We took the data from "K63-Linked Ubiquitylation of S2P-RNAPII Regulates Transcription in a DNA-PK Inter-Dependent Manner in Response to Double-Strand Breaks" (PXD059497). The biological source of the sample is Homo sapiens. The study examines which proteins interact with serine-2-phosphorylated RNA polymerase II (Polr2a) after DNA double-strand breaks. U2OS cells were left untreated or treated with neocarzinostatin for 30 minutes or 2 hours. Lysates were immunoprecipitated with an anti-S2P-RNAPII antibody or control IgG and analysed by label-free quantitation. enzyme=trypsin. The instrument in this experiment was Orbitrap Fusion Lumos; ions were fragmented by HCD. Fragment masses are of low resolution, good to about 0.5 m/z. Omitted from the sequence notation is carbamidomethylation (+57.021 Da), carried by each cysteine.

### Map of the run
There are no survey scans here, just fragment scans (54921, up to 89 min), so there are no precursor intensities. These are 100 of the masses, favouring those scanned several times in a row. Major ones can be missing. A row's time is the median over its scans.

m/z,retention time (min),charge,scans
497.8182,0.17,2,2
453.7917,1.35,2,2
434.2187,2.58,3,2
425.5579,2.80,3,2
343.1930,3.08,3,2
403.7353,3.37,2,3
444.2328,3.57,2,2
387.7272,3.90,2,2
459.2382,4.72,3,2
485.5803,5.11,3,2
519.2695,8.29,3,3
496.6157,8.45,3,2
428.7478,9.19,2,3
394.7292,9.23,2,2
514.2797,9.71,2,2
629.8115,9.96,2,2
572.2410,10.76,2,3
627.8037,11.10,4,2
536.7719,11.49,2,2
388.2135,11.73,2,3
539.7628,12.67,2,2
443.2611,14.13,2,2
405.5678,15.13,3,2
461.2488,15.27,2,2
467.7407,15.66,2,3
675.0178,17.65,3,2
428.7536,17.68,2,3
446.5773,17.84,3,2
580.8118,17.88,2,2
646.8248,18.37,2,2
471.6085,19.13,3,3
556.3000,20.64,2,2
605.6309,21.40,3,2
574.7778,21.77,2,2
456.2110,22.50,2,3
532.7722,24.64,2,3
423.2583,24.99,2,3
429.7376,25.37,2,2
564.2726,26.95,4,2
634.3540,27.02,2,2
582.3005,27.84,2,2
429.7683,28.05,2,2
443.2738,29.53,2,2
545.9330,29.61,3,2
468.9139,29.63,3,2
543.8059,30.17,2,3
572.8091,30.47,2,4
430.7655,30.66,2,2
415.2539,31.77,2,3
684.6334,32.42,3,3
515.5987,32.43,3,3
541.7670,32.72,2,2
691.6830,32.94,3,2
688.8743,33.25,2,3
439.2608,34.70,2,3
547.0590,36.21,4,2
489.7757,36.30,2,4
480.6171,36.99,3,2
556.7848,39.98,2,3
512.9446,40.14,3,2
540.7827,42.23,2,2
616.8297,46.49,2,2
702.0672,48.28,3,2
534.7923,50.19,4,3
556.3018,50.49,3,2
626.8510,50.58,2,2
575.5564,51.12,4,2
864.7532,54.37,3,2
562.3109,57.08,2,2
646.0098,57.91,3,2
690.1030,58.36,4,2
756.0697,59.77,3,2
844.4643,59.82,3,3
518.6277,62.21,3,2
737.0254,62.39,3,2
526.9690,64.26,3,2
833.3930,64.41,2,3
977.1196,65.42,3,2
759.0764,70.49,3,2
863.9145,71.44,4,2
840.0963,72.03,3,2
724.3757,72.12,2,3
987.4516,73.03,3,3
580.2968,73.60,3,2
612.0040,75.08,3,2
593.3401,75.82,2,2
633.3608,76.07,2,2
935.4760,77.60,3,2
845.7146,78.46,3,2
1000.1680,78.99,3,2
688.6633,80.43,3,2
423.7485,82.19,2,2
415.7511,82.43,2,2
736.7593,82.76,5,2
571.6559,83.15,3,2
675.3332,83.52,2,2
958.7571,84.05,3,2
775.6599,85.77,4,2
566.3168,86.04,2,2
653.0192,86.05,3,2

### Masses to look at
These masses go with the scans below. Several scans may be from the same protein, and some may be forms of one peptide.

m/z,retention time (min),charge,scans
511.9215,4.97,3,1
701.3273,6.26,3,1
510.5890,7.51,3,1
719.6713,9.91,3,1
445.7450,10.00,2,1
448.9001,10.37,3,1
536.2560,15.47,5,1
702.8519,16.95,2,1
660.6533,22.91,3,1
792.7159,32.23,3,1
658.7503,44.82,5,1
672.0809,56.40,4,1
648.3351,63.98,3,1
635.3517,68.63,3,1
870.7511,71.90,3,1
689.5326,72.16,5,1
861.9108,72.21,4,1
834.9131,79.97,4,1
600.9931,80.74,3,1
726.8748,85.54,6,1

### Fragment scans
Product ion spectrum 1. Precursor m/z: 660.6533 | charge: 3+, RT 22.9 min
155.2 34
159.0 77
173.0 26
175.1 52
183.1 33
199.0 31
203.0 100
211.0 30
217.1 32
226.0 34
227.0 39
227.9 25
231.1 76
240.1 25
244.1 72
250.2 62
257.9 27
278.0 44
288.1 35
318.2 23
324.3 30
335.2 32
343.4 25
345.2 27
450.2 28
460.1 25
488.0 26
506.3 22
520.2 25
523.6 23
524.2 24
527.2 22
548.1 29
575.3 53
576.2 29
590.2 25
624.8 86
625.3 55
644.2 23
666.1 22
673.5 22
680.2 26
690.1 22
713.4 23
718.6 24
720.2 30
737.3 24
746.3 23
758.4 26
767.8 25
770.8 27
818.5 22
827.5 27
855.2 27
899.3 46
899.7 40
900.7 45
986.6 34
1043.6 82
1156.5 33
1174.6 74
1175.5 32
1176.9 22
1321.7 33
What each peak is: y5 (590.2), y7 +VE (818.5), y11 (1174.6), y12 +F (1321.7), y13++ +N (718.6), b2 +VM (231.1), b3 +S (318.2), a2 or y3++ (203.0), y11 M+1 (1175.5)
Interpretation: VMSPENFPTASVEGKEEK selected as M+1
ID confidence: very likely

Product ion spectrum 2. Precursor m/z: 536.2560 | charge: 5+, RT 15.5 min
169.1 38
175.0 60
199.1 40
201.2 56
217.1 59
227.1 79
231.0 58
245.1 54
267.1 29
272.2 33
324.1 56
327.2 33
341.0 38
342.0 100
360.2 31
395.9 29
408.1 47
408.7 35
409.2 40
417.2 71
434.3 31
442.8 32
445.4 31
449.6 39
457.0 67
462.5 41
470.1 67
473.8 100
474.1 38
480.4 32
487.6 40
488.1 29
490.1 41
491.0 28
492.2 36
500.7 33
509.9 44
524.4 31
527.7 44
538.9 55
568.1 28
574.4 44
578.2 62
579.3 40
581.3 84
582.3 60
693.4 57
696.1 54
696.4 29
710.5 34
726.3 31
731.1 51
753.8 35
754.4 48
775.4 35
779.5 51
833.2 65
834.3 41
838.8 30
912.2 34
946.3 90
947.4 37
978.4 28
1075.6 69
What each peak is: y6 (779.5), y9 +PAK (1075.6), y12++ +DEA (696.1), y13++ +D (753.8), b9 (946.3), b9++ (473.8), y8 or b19++ (978.4), b9 M+1 (947.4)
Interpretation: LPEHPEGGEPEDDEAPAKGKFNWK
ID confidence: very likely

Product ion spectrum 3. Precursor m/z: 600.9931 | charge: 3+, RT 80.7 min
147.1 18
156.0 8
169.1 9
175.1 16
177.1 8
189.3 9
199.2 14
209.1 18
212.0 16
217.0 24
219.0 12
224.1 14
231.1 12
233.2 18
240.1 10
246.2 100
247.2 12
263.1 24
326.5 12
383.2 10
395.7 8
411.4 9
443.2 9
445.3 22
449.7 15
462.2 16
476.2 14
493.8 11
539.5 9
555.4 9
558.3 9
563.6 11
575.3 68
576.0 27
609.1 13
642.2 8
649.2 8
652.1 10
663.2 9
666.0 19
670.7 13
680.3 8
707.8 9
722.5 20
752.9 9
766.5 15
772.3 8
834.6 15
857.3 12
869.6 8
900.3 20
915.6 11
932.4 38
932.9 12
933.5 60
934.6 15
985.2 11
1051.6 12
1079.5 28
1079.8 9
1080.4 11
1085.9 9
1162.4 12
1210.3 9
What each peak is: y1 +R (175.1), y2 +A (246.2), y4 +TD (462.2), y5 +L (575.3), y6 +F (722.5), y7 +F (869.6), y13++ (766.5), y14+++ +R (563.6), b3 +LRL (383.2), b8 (932.4), b9 +F (1079.5), y4-NH3 (445.3), b11++ or b6 (670.7)
Interpretation: LRLLSSFDFFLTDAR
ID confidence: near certain

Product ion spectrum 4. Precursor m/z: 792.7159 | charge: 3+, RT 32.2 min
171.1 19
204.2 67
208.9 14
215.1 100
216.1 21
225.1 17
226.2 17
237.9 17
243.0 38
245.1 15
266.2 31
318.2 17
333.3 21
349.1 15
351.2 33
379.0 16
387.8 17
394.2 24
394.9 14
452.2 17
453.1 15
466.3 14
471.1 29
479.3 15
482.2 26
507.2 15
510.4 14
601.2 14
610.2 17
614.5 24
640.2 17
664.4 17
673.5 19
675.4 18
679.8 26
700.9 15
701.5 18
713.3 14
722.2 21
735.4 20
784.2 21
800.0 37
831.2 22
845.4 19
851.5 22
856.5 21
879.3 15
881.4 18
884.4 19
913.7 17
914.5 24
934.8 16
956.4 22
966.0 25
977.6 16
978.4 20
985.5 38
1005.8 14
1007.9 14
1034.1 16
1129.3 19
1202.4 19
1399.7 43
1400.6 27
What each peak is: y2 +GK (204.2), y3 +F (351.2), y4 +M (482.2), y6 +SA (640.2), y7 +C (800.0), y8 +N (914.5), y9 +A (985.5), y11++ +SE (601.2), y13 +PT (1399.7), b2 +EL (243.0), b4 +LD (471.1), b8 (977.6), b2-H2O (225.1), a2 (215.1), y13 M+1 (1400.6)
Interpretation: ELLDLHKQPTSEANCSAMFGK
ID confidence: near certain

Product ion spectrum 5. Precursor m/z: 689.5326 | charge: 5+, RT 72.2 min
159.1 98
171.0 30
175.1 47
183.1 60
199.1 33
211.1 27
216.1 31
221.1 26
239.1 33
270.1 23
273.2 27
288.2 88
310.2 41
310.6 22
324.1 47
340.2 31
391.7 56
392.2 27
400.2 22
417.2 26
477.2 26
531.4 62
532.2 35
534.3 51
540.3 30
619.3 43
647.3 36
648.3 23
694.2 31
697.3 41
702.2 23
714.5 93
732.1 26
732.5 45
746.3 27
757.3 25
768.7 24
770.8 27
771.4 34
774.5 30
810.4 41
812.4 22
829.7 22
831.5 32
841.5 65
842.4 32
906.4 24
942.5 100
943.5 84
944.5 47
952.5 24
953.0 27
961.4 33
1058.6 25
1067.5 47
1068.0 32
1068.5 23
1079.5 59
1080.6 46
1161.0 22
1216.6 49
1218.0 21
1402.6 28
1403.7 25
What each peak is: y1 +R (175.1), y2 +L (288.2), y3 +E (417.2), y4 +N (531.4), y5 +Y (694.2), y6 +F (841.5), y7 +T (942.5), y8 +H (1079.5), y8++ (540.3), y9 +H (1216.6), y14++ (952.5), y16++ +DD (1067.5), y18++ +NW (1218.0), y18+++ (812.4), b6 (697.3), b7 +I (810.4), b13++ (770.8), y3-NH3 (400.2), y16-H2O++ (1058.6), y10 or y22++ (1402.6), imm. W (159.1), y6 M+1 (842.4), y8 M+1 (1080.6)
Interpretation: YPIEHGIVTNWDDMEKIWHHTFYNELR
ID confidence: near certain

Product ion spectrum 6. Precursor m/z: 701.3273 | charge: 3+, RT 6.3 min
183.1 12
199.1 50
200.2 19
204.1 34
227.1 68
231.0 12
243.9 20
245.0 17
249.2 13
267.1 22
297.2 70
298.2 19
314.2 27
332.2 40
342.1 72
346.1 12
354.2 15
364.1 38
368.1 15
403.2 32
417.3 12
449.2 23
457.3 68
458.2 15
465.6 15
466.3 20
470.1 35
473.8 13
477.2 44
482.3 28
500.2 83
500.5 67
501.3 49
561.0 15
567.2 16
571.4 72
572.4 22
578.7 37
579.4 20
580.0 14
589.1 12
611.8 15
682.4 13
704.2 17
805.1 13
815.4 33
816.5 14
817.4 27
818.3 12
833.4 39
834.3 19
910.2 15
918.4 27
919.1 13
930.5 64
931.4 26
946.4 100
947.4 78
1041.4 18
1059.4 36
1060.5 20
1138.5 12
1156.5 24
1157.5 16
Compared with scan 2, this peptide measures about 575.28 Da lighter. Recurring here: scan 2's b9++. Moved by the same mass: that scan's y6 to 204.1 (y2 here), y9 to 500.2 (y5 here).
What each peak is: y2 +GK (204.1), y3 +K (332.2), y4 +A (403.2), y5 +P (500.2), y6 +A (571.4), y8 +DE (815.4), y9 +D (930.5), y10 +E (1059.4), y11 +P (1156.5), y11++ (578.7), b4 (477.2), b8 (817.4), b9++ +E (473.8), y3-H2O (314.2), y5-H2O (482.3), y10-H2O (1041.4), y11-H2O (1138.5), a2 (183.1), a4 (449.2), a9 (918.4), y18++ or b9 (946.4), y6 M+1 (572.4), y8 M+1 (816.5), b8 M+1 (818.3), y9 M+1 (931.4), y10 M+1 (1060.5), y11 M+1 (1157.5)
Interpretation: LPEHPEGGEPEDDEAPAKGK
ID confidence: near certain

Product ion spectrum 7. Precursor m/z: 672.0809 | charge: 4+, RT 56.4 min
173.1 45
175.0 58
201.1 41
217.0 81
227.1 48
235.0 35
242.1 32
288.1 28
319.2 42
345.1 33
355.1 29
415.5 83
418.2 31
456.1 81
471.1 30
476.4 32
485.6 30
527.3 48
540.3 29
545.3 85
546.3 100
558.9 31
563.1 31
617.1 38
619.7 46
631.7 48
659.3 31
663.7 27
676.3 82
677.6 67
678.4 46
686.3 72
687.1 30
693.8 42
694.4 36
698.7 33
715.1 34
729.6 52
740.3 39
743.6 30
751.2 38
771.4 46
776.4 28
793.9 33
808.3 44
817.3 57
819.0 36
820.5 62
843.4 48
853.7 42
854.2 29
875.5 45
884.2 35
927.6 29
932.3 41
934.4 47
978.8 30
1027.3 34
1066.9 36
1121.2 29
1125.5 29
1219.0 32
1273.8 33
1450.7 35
What each peak is: y1 +R (175.0), y2 +L (288.1), y4 +EE (546.3), y10++ (676.3), y19+++ (820.5), b13++ or y13++ (854.2)
Interpretation: QVYMDLNNNIEK[GG]MITAFEELR
ID confidence: likely

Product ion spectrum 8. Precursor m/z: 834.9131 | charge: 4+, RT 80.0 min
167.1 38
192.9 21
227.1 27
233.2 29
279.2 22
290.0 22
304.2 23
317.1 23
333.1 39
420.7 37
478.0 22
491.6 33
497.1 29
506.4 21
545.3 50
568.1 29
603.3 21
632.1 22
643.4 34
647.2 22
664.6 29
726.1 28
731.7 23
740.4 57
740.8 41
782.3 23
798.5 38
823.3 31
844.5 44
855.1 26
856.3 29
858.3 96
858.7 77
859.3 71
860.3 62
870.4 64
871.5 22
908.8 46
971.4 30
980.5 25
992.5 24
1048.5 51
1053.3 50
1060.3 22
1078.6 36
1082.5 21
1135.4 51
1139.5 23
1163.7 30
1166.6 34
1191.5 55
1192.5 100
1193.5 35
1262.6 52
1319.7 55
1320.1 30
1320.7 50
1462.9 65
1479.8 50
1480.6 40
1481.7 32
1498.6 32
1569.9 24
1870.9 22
What each peak is: y3 +TGR (333.1), y3++ (167.1), y5 +LV (545.3), y7 +WL (844.5), y9 +PH (1078.6), y11 +PS (1262.6), y11++ (632.1), y12 +G (1319.7), y13 +C (1479.8), y13++ (740.4), y15++ +FI (870.4), b2 +FR (304.2), b6 (858.3), b7 +I (971.4), b8++ +Y (568.1), b9 +G (1191.5), b12 +YSG (1498.6), y13 M+1 (1480.6)
Interpretation: FRYFEDIYGYSGVFICGPSPHWLLVTGR
ID confidence: near certain

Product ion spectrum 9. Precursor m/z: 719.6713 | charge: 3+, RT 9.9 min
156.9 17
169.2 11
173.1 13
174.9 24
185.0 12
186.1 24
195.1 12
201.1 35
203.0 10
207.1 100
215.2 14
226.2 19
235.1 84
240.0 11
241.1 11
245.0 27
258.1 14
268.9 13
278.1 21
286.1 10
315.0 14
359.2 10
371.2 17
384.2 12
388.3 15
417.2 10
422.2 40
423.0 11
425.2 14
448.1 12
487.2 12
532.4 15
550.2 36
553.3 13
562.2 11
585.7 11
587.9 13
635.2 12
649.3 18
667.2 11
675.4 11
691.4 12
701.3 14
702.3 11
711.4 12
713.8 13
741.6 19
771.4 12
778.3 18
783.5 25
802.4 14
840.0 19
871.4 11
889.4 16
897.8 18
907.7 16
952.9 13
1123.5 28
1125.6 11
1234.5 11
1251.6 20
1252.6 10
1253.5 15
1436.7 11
What each peak is: y2 +MK (278.1), y4 +GS (422.2), y5 +K (550.2), y6 +V (649.3), y10 (1123.5), y10++ (562.2), y11 +Q (1251.6), y13 +GK (1436.7), y14++ +E (783.5), y15++ +I (840.0), b2 +YA (235.1), y11-NH3 (1234.5), y17-H2O++ (952.9), a2 (207.1), b7 or y7 (778.3), b8-NH3 or y8-H2O (889.4), parent-H2O+++ (713.8), y4 M+1 (423.0), y11 M+1 (1252.6)
Interpretation: YAEDIEGKQSEEEVKGSMK
ID confidence: near certain

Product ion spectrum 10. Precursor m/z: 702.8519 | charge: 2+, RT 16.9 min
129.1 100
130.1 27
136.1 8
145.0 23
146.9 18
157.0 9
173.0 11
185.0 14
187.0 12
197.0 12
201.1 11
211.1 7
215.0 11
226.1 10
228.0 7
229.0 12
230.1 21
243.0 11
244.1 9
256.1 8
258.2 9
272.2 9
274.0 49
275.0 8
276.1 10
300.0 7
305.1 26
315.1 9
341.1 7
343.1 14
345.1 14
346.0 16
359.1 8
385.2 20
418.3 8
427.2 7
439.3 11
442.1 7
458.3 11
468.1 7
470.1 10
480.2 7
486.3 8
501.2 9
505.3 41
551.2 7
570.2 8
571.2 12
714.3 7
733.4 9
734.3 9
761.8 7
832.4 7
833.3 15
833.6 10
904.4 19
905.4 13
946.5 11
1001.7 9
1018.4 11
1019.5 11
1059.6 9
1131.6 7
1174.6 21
What each peak is: y1 +K (146.9), y3 +GT (305.1), y4 +L (418.3), y5 +S (505.3), y9 (904.4), y10 +N (1018.4), y11 +L (1131.6), b2 +SG (145.0), b3 +E (274.0), b5 +LN (501.2), y1-H2O (129.1), y2-H2O (230.1), y7-H2O (714.3), a4 (359.1), y9 M+1 (905.4)
Interpretation: SGELNGDQVSLGTK
ID confidence: near certain

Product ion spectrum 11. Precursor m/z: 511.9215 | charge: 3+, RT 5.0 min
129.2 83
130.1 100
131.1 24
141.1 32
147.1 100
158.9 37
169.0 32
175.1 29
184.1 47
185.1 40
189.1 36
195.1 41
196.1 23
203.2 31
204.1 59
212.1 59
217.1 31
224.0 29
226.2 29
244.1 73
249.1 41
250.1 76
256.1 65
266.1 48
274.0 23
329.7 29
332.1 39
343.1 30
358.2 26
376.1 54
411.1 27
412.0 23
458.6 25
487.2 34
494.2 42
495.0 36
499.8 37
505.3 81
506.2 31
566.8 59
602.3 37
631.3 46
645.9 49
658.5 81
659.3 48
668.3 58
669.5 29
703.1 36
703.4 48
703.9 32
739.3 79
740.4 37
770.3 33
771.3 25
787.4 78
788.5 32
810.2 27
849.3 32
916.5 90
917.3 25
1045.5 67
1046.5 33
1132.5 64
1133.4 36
What each peak is: y1 +K (147.1), y2 +G (204.1), y4 +GA (332.1), y7 +ARV (658.5), y7++ (329.7), y8 +E (787.4), y9 +E (916.5), y9++ (458.6), y10 +E (1045.5), y11 +S (1132.5), y11++ (566.8), y13++ +SA (645.9), y14++ +D (703.4), b2 +KD (244.1), y12++ or b11++ (602.3), y8 M+1 (788.5), y9 M+1 (917.3), y10 M+1 (1046.5), y11 M+1 (1133.4)
Interpretation: KDSASEEEARVGAGK
ID confidence: near certain

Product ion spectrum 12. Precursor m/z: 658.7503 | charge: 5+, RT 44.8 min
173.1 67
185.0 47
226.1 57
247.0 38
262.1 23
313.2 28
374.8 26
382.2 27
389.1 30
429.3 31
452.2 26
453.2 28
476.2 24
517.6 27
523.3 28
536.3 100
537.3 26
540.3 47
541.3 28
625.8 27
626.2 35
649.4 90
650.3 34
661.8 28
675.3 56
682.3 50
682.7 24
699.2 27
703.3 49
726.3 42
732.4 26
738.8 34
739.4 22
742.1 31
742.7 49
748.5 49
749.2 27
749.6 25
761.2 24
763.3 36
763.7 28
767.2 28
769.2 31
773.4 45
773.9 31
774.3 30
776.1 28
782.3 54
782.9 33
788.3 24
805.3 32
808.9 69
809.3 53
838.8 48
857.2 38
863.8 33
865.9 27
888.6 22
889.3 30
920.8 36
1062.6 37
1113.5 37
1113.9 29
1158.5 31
What each peak is: y3 +NKK (389.1), y4 +F (536.3), y5 +I (649.4), y6 +V (748.5), y6++ (374.8), y18+++ (742.1), y20+++ +TV (808.9), b5 (540.3), b6 +Y (703.3), b19++ (1158.5), b5-NH3 (523.3), a3 (313.2), y4 M+1 (537.3), y5 M+1 (650.3)
Interpretation: KVLAQYYTVTDEHHRSEEELLVIFNKK
ID confidence: very likely

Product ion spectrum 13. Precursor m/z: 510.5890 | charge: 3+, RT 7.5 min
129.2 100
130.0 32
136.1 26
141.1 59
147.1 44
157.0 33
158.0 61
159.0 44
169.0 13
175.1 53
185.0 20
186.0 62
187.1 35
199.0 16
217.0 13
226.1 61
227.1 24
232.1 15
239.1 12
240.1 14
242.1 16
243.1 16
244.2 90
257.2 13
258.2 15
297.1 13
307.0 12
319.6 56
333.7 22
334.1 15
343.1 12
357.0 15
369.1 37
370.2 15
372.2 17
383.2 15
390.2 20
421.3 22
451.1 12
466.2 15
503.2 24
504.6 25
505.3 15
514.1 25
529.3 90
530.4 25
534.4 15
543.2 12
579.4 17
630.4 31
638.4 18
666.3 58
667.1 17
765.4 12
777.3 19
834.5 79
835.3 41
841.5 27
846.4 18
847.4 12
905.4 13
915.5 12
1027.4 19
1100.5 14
What each peak is: y1 +K (147.1), y2 +P (244.2), y3 +K (372.2), y4 +M (503.2), y9++ (579.4), b3 +GEA (258.2), b5 +DR (529.3), b6 +H (666.3), b6++ (333.7), b9 +VFD (1027.4), b9++ (514.1), y2-H2O (226.1), b2-H2O (169.0), b3-H2O (240.1), y6++ or b7++ (383.2), y6 or b7 (765.4), parent-H2O+++ (504.6), b5 M+1 (530.4), b6 M+1 (667.1)
Interpretation: GEADRHVFDMKPK
ID confidence: near certain

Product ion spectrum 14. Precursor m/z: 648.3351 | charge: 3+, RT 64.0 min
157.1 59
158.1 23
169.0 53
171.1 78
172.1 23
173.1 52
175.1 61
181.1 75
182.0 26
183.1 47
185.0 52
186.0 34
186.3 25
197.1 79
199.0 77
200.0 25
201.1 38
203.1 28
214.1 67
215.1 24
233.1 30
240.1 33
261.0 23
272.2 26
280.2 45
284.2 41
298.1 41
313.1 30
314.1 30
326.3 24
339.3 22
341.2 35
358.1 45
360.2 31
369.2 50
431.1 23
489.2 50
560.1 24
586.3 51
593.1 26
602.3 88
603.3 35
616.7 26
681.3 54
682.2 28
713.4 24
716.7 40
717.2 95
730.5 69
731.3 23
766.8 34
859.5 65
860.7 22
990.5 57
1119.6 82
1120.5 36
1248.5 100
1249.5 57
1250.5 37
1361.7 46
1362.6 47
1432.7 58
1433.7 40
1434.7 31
What each peak is: y1 +R (175.1), y3 +NA (360.2), y4 +E (489.2), y5 +I (602.3), y6 +K (730.5), y7 +E (859.5), y8 +M (990.5), y9 +E (1119.6), y9++ (560.1), y10 +E (1248.5), y11 +L (1361.7), y11++ (681.3), y12 +A (1432.7), y12++ (717.2), y13++ +V (766.8), b2 +VN (214.1), y1-H2O (157.1), y6-NH3 (713.4), a2 (186.3), y5 M+1 (603.3), y6 M+1 (731.3), y9 M+1 (1120.5), y10 M+1 (1249.5), y11 M+1 (1362.6), y12 M+1 (1433.7)
Interpretation: VNPTVALEEMEKIENAR
ID confidence: near certain

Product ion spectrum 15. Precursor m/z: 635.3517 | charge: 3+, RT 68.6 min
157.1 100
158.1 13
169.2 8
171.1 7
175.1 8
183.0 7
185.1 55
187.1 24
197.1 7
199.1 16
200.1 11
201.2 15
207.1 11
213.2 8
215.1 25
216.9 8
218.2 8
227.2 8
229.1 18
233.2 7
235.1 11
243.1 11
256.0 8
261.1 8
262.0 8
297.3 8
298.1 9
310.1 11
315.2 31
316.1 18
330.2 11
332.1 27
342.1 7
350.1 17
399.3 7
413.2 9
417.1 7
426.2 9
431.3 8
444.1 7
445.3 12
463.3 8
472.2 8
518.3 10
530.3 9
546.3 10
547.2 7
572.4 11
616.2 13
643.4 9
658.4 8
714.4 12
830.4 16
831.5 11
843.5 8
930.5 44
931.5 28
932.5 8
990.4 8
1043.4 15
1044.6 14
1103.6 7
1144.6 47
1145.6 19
What each peak is: y2 +AK (218.2), y3 +P (315.2), y4 +E (444.1), y5 +K (572.4), y6 +A (643.4), y7 +A (714.4), y9 +SE (930.5), y11 +TI (1144.6), b2 +AL (185.1), b4 +LD (413.2), b8++ (431.3), y3-H2O (297.3), y4-H2O (426.2), a2 (157.1), a5 (472.2), b3 or y3-NH3 (298.1), y9 M+1 (931.5), y11 M+1 (1145.6)
Interpretation: ALLDSFITISEAAKEPAK
ID confidence: near certain

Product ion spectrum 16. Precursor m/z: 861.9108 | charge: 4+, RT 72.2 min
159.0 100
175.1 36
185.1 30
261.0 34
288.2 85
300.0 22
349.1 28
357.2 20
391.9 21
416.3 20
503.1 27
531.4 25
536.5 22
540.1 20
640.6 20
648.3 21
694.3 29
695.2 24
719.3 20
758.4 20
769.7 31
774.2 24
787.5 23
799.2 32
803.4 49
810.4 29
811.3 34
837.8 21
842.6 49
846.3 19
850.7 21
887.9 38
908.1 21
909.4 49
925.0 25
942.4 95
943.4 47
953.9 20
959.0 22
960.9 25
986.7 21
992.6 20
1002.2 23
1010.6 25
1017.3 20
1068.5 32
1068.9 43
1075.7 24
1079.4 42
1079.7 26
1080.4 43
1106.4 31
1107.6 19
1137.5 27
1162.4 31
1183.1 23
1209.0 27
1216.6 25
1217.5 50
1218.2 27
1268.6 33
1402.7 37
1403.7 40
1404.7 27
What each peak is: y1 +R (175.1), y2 +L (288.2), y4 +NE (531.4), y5 +Y (694.3), y7 +TF (942.4), y8 +H (1079.4), y8++ (540.1), y9 +H (1216.6), y11++ +IW (758.4), y17+++ (774.2), y18++ +N (1217.5), b2 +YP (261.0), b4 +IE (503.1), b6++ +HG (349.1), b7 +I (810.4), b8 +V (909.4), b19++ (1183.1), b9-H2O (992.6), y10 or y22++ (1402.7), imm. W (159.0), y7 M+1 (943.4)
Interpretation: YPIEHGIVTNWDDMEKIWHHTFYNELR selected as M+1
ID confidence: likely
Runners-up: YPIEHGIVTN[Deamidated]WDDMEKIWHHTFYNELR (long shot)

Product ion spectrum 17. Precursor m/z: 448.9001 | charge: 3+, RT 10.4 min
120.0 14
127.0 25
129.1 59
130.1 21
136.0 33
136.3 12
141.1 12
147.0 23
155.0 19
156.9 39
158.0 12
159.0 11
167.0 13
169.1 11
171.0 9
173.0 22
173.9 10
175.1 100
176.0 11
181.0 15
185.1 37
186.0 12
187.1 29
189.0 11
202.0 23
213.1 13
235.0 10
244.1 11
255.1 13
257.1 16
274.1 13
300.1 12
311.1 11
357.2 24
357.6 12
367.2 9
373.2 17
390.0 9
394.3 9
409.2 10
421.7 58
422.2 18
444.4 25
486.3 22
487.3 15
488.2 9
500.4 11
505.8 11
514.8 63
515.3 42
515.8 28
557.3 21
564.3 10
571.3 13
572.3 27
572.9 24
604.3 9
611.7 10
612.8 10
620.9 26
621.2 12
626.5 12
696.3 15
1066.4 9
What each peak is: y1 +R (175.1), y2 +V (274.1), y3 +V (373.2), y3++ (187.1), y4 +A (444.4), y5 +L (557.3), y7++ +ER (421.7), y8++ +E (486.3), y9++ +G (514.8), y10++ +D (572.3), b2 +SN (202.0), y2-NH3 (257.1), b2-NH3 (185.1), b3-NH3 (300.1), y6++ or b4-NH3 (357.2)
Interpretation: SNDGEERLAVVR
ID confidence: near certain

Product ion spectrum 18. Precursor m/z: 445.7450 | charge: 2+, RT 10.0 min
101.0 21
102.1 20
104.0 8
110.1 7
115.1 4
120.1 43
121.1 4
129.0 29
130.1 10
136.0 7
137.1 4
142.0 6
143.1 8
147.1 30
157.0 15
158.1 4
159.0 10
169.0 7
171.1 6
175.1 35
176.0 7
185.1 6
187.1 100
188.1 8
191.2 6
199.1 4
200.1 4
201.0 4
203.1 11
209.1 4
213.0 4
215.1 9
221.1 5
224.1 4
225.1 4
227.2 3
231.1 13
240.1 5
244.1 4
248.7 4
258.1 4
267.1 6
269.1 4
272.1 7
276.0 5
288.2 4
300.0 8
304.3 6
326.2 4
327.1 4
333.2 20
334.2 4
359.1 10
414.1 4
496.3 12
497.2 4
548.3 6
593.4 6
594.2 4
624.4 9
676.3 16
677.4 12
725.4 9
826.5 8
What each peak is: y1 +K (147.1), y2 +E (276.0), y3 +G (333.2), y6 +TEL (676.3), b2 +TI (215.1), y1-H2O (129.0), y2-H2O (258.1), a2 (187.1)
Interpretation: TITELGEK
ID confidence: very likely

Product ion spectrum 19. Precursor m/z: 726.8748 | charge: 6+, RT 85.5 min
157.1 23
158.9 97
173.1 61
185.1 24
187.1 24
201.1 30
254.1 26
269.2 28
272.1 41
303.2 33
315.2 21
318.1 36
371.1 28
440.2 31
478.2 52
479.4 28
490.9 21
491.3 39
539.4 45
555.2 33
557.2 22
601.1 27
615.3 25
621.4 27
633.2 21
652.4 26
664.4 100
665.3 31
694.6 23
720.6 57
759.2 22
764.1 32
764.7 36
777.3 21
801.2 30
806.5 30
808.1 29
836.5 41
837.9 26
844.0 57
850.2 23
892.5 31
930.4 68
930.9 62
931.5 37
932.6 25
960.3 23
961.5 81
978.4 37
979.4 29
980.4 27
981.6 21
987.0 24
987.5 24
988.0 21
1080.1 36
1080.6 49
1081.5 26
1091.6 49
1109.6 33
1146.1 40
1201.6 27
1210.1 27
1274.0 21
What each peak is: y2 +RK (303.2), y3 +H (440.2), y4 +V (539.4), y5 +I (652.4), y7 +PS (836.5), y9++ +SG (490.9), y10 +E (1109.6), y12++ +YD (694.6), y17++ (987.0), y18++ +W (1080.1), y19+++ +M (764.1), y20++ +Q (1210.1), b4 (478.2), b5 +W (664.4), b6 +I (777.3), b9 +GGS (978.4), b10 +I (1091.6), b9-NH3 or y24+++ (961.5), imm. W (158.9), b5 M+1 (665.3), b9 M+1 (979.4)
Interpretation: KYSVWIGGSILASLSTFQQMWISKQEYDESGPSIVHRK
ID confidence: near certain

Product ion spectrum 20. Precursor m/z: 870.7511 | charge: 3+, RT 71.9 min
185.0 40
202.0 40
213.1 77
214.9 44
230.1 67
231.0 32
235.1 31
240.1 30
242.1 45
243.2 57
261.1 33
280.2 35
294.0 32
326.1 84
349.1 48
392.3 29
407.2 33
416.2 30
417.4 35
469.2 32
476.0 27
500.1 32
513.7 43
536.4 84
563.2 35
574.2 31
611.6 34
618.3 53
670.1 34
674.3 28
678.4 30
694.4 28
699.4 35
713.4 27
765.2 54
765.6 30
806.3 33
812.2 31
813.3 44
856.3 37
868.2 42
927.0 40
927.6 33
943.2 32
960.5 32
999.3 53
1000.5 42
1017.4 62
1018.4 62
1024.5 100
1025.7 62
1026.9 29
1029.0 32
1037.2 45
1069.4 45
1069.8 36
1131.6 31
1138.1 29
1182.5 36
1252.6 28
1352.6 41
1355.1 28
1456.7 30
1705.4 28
What each peak is: y3 +FLK (407.2), y4 +E (536.4), y5 +Y (699.4), y7 +DI (927.6), y8 +P (1024.5), y11 +TQV (1352.6), b3 +STH (326.1), b9 (1017.4), y8 M+1 (1025.7)
Interpretation: STHEEQSSMIQTQVPDIYEFLK
ID confidence: very likely

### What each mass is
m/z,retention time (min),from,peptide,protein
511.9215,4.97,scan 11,KDSASEEEARVGAGK,LYAR
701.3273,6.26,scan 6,LPEHPEGGEPEDDEAPAKGK,LYAR
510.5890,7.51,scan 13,GEADRHVFDMKPK,GTPBP4
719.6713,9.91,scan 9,YAEDIEGKQSEEEVKGSMK,CHD9
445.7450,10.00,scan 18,TITELGEK,DLST
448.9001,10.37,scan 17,SNDGEERLAVVR,PDS5A
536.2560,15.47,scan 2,LPEHPEGGEPEDDEAPAKGKFNWK,LYAR
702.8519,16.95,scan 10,SGELNGDQVSLGTK,CUSTOS
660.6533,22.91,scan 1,VMSPENFPTASVEGKEEK selected as M+1,CHD9
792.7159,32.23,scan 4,ELLDLHKQPTSEANCSAMFGK,PDS5A
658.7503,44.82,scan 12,KVLAQYYTVTDEHHRSEEELLVIFNKK,LYAR
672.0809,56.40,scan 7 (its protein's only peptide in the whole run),QVYMDLNNNIEK[GG]MITAFEELR (uncertain),"SYCP1, if the peptide is right (rests on one peptide)"
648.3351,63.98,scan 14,VNPTVALEEMEKIENAR,UTP14C
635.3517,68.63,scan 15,ALLDSFITISEAAKEPAK,CUSTOS
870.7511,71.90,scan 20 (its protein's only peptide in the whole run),STHEEQSSMIQTQVPDIYEFLK,CASP8AP2 (rests on one peptide)
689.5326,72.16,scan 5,YPIEHGIVTNWDDMEKIWHHTFYNELR,ACTB (or a close relative)
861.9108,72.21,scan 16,YPIEHGIVTNWDDMEKIWHHTFYNELR selected as M+1 (uncertain),"ACTB (or a close relative), if the peptide is right"
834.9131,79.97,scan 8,FRYFEDIYGYSGVFICGPSPHWLLVTGR,CPSF1
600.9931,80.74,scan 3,LRLLSSFDFFLTDAR,RSL1D1
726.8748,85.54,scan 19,KYSVWIGGSILASLSTFQQMWISKQEYDESGPSIVHRK,ACTB (or a close relative)

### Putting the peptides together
- Scans 1 and 9: 2 peptides of Chromodomain-helicase-DNA-binding protein 9 (CHD9, Q3L8U1). These scans cover residues 548-565 and 645-663 of its 2897 residues.
- Scans 2, 6, 11 and 12: 4 peptides of Cell growth-regulating nucleolar protein (LYAR, Q9NX58). These scans cover residues 256-270, 289-312 and 335-361 of its 379 residues.
- Scans 4 and 17: 2 peptides of Sister chromatid cohesion protein PDS5 homolog A (PDS5A, Q29RF7). These scans cover residues 293-304 and 518-538 of its 1337 residues.
- Scans 5 and 19: 2 peptides of Actin, cytoplasmic 1 (ACTB, P60709). These scans cover residues 69-95 and 336-373 of its 375 residues. Each could also come from a close relative. Scan 16 may belong here too.
- Scans 10 and 15: 2 peptides of Protein CUSTOS (CUSTOS, Q96C57). These scans cover residues 92-109 and 223-236 of its 262 residues.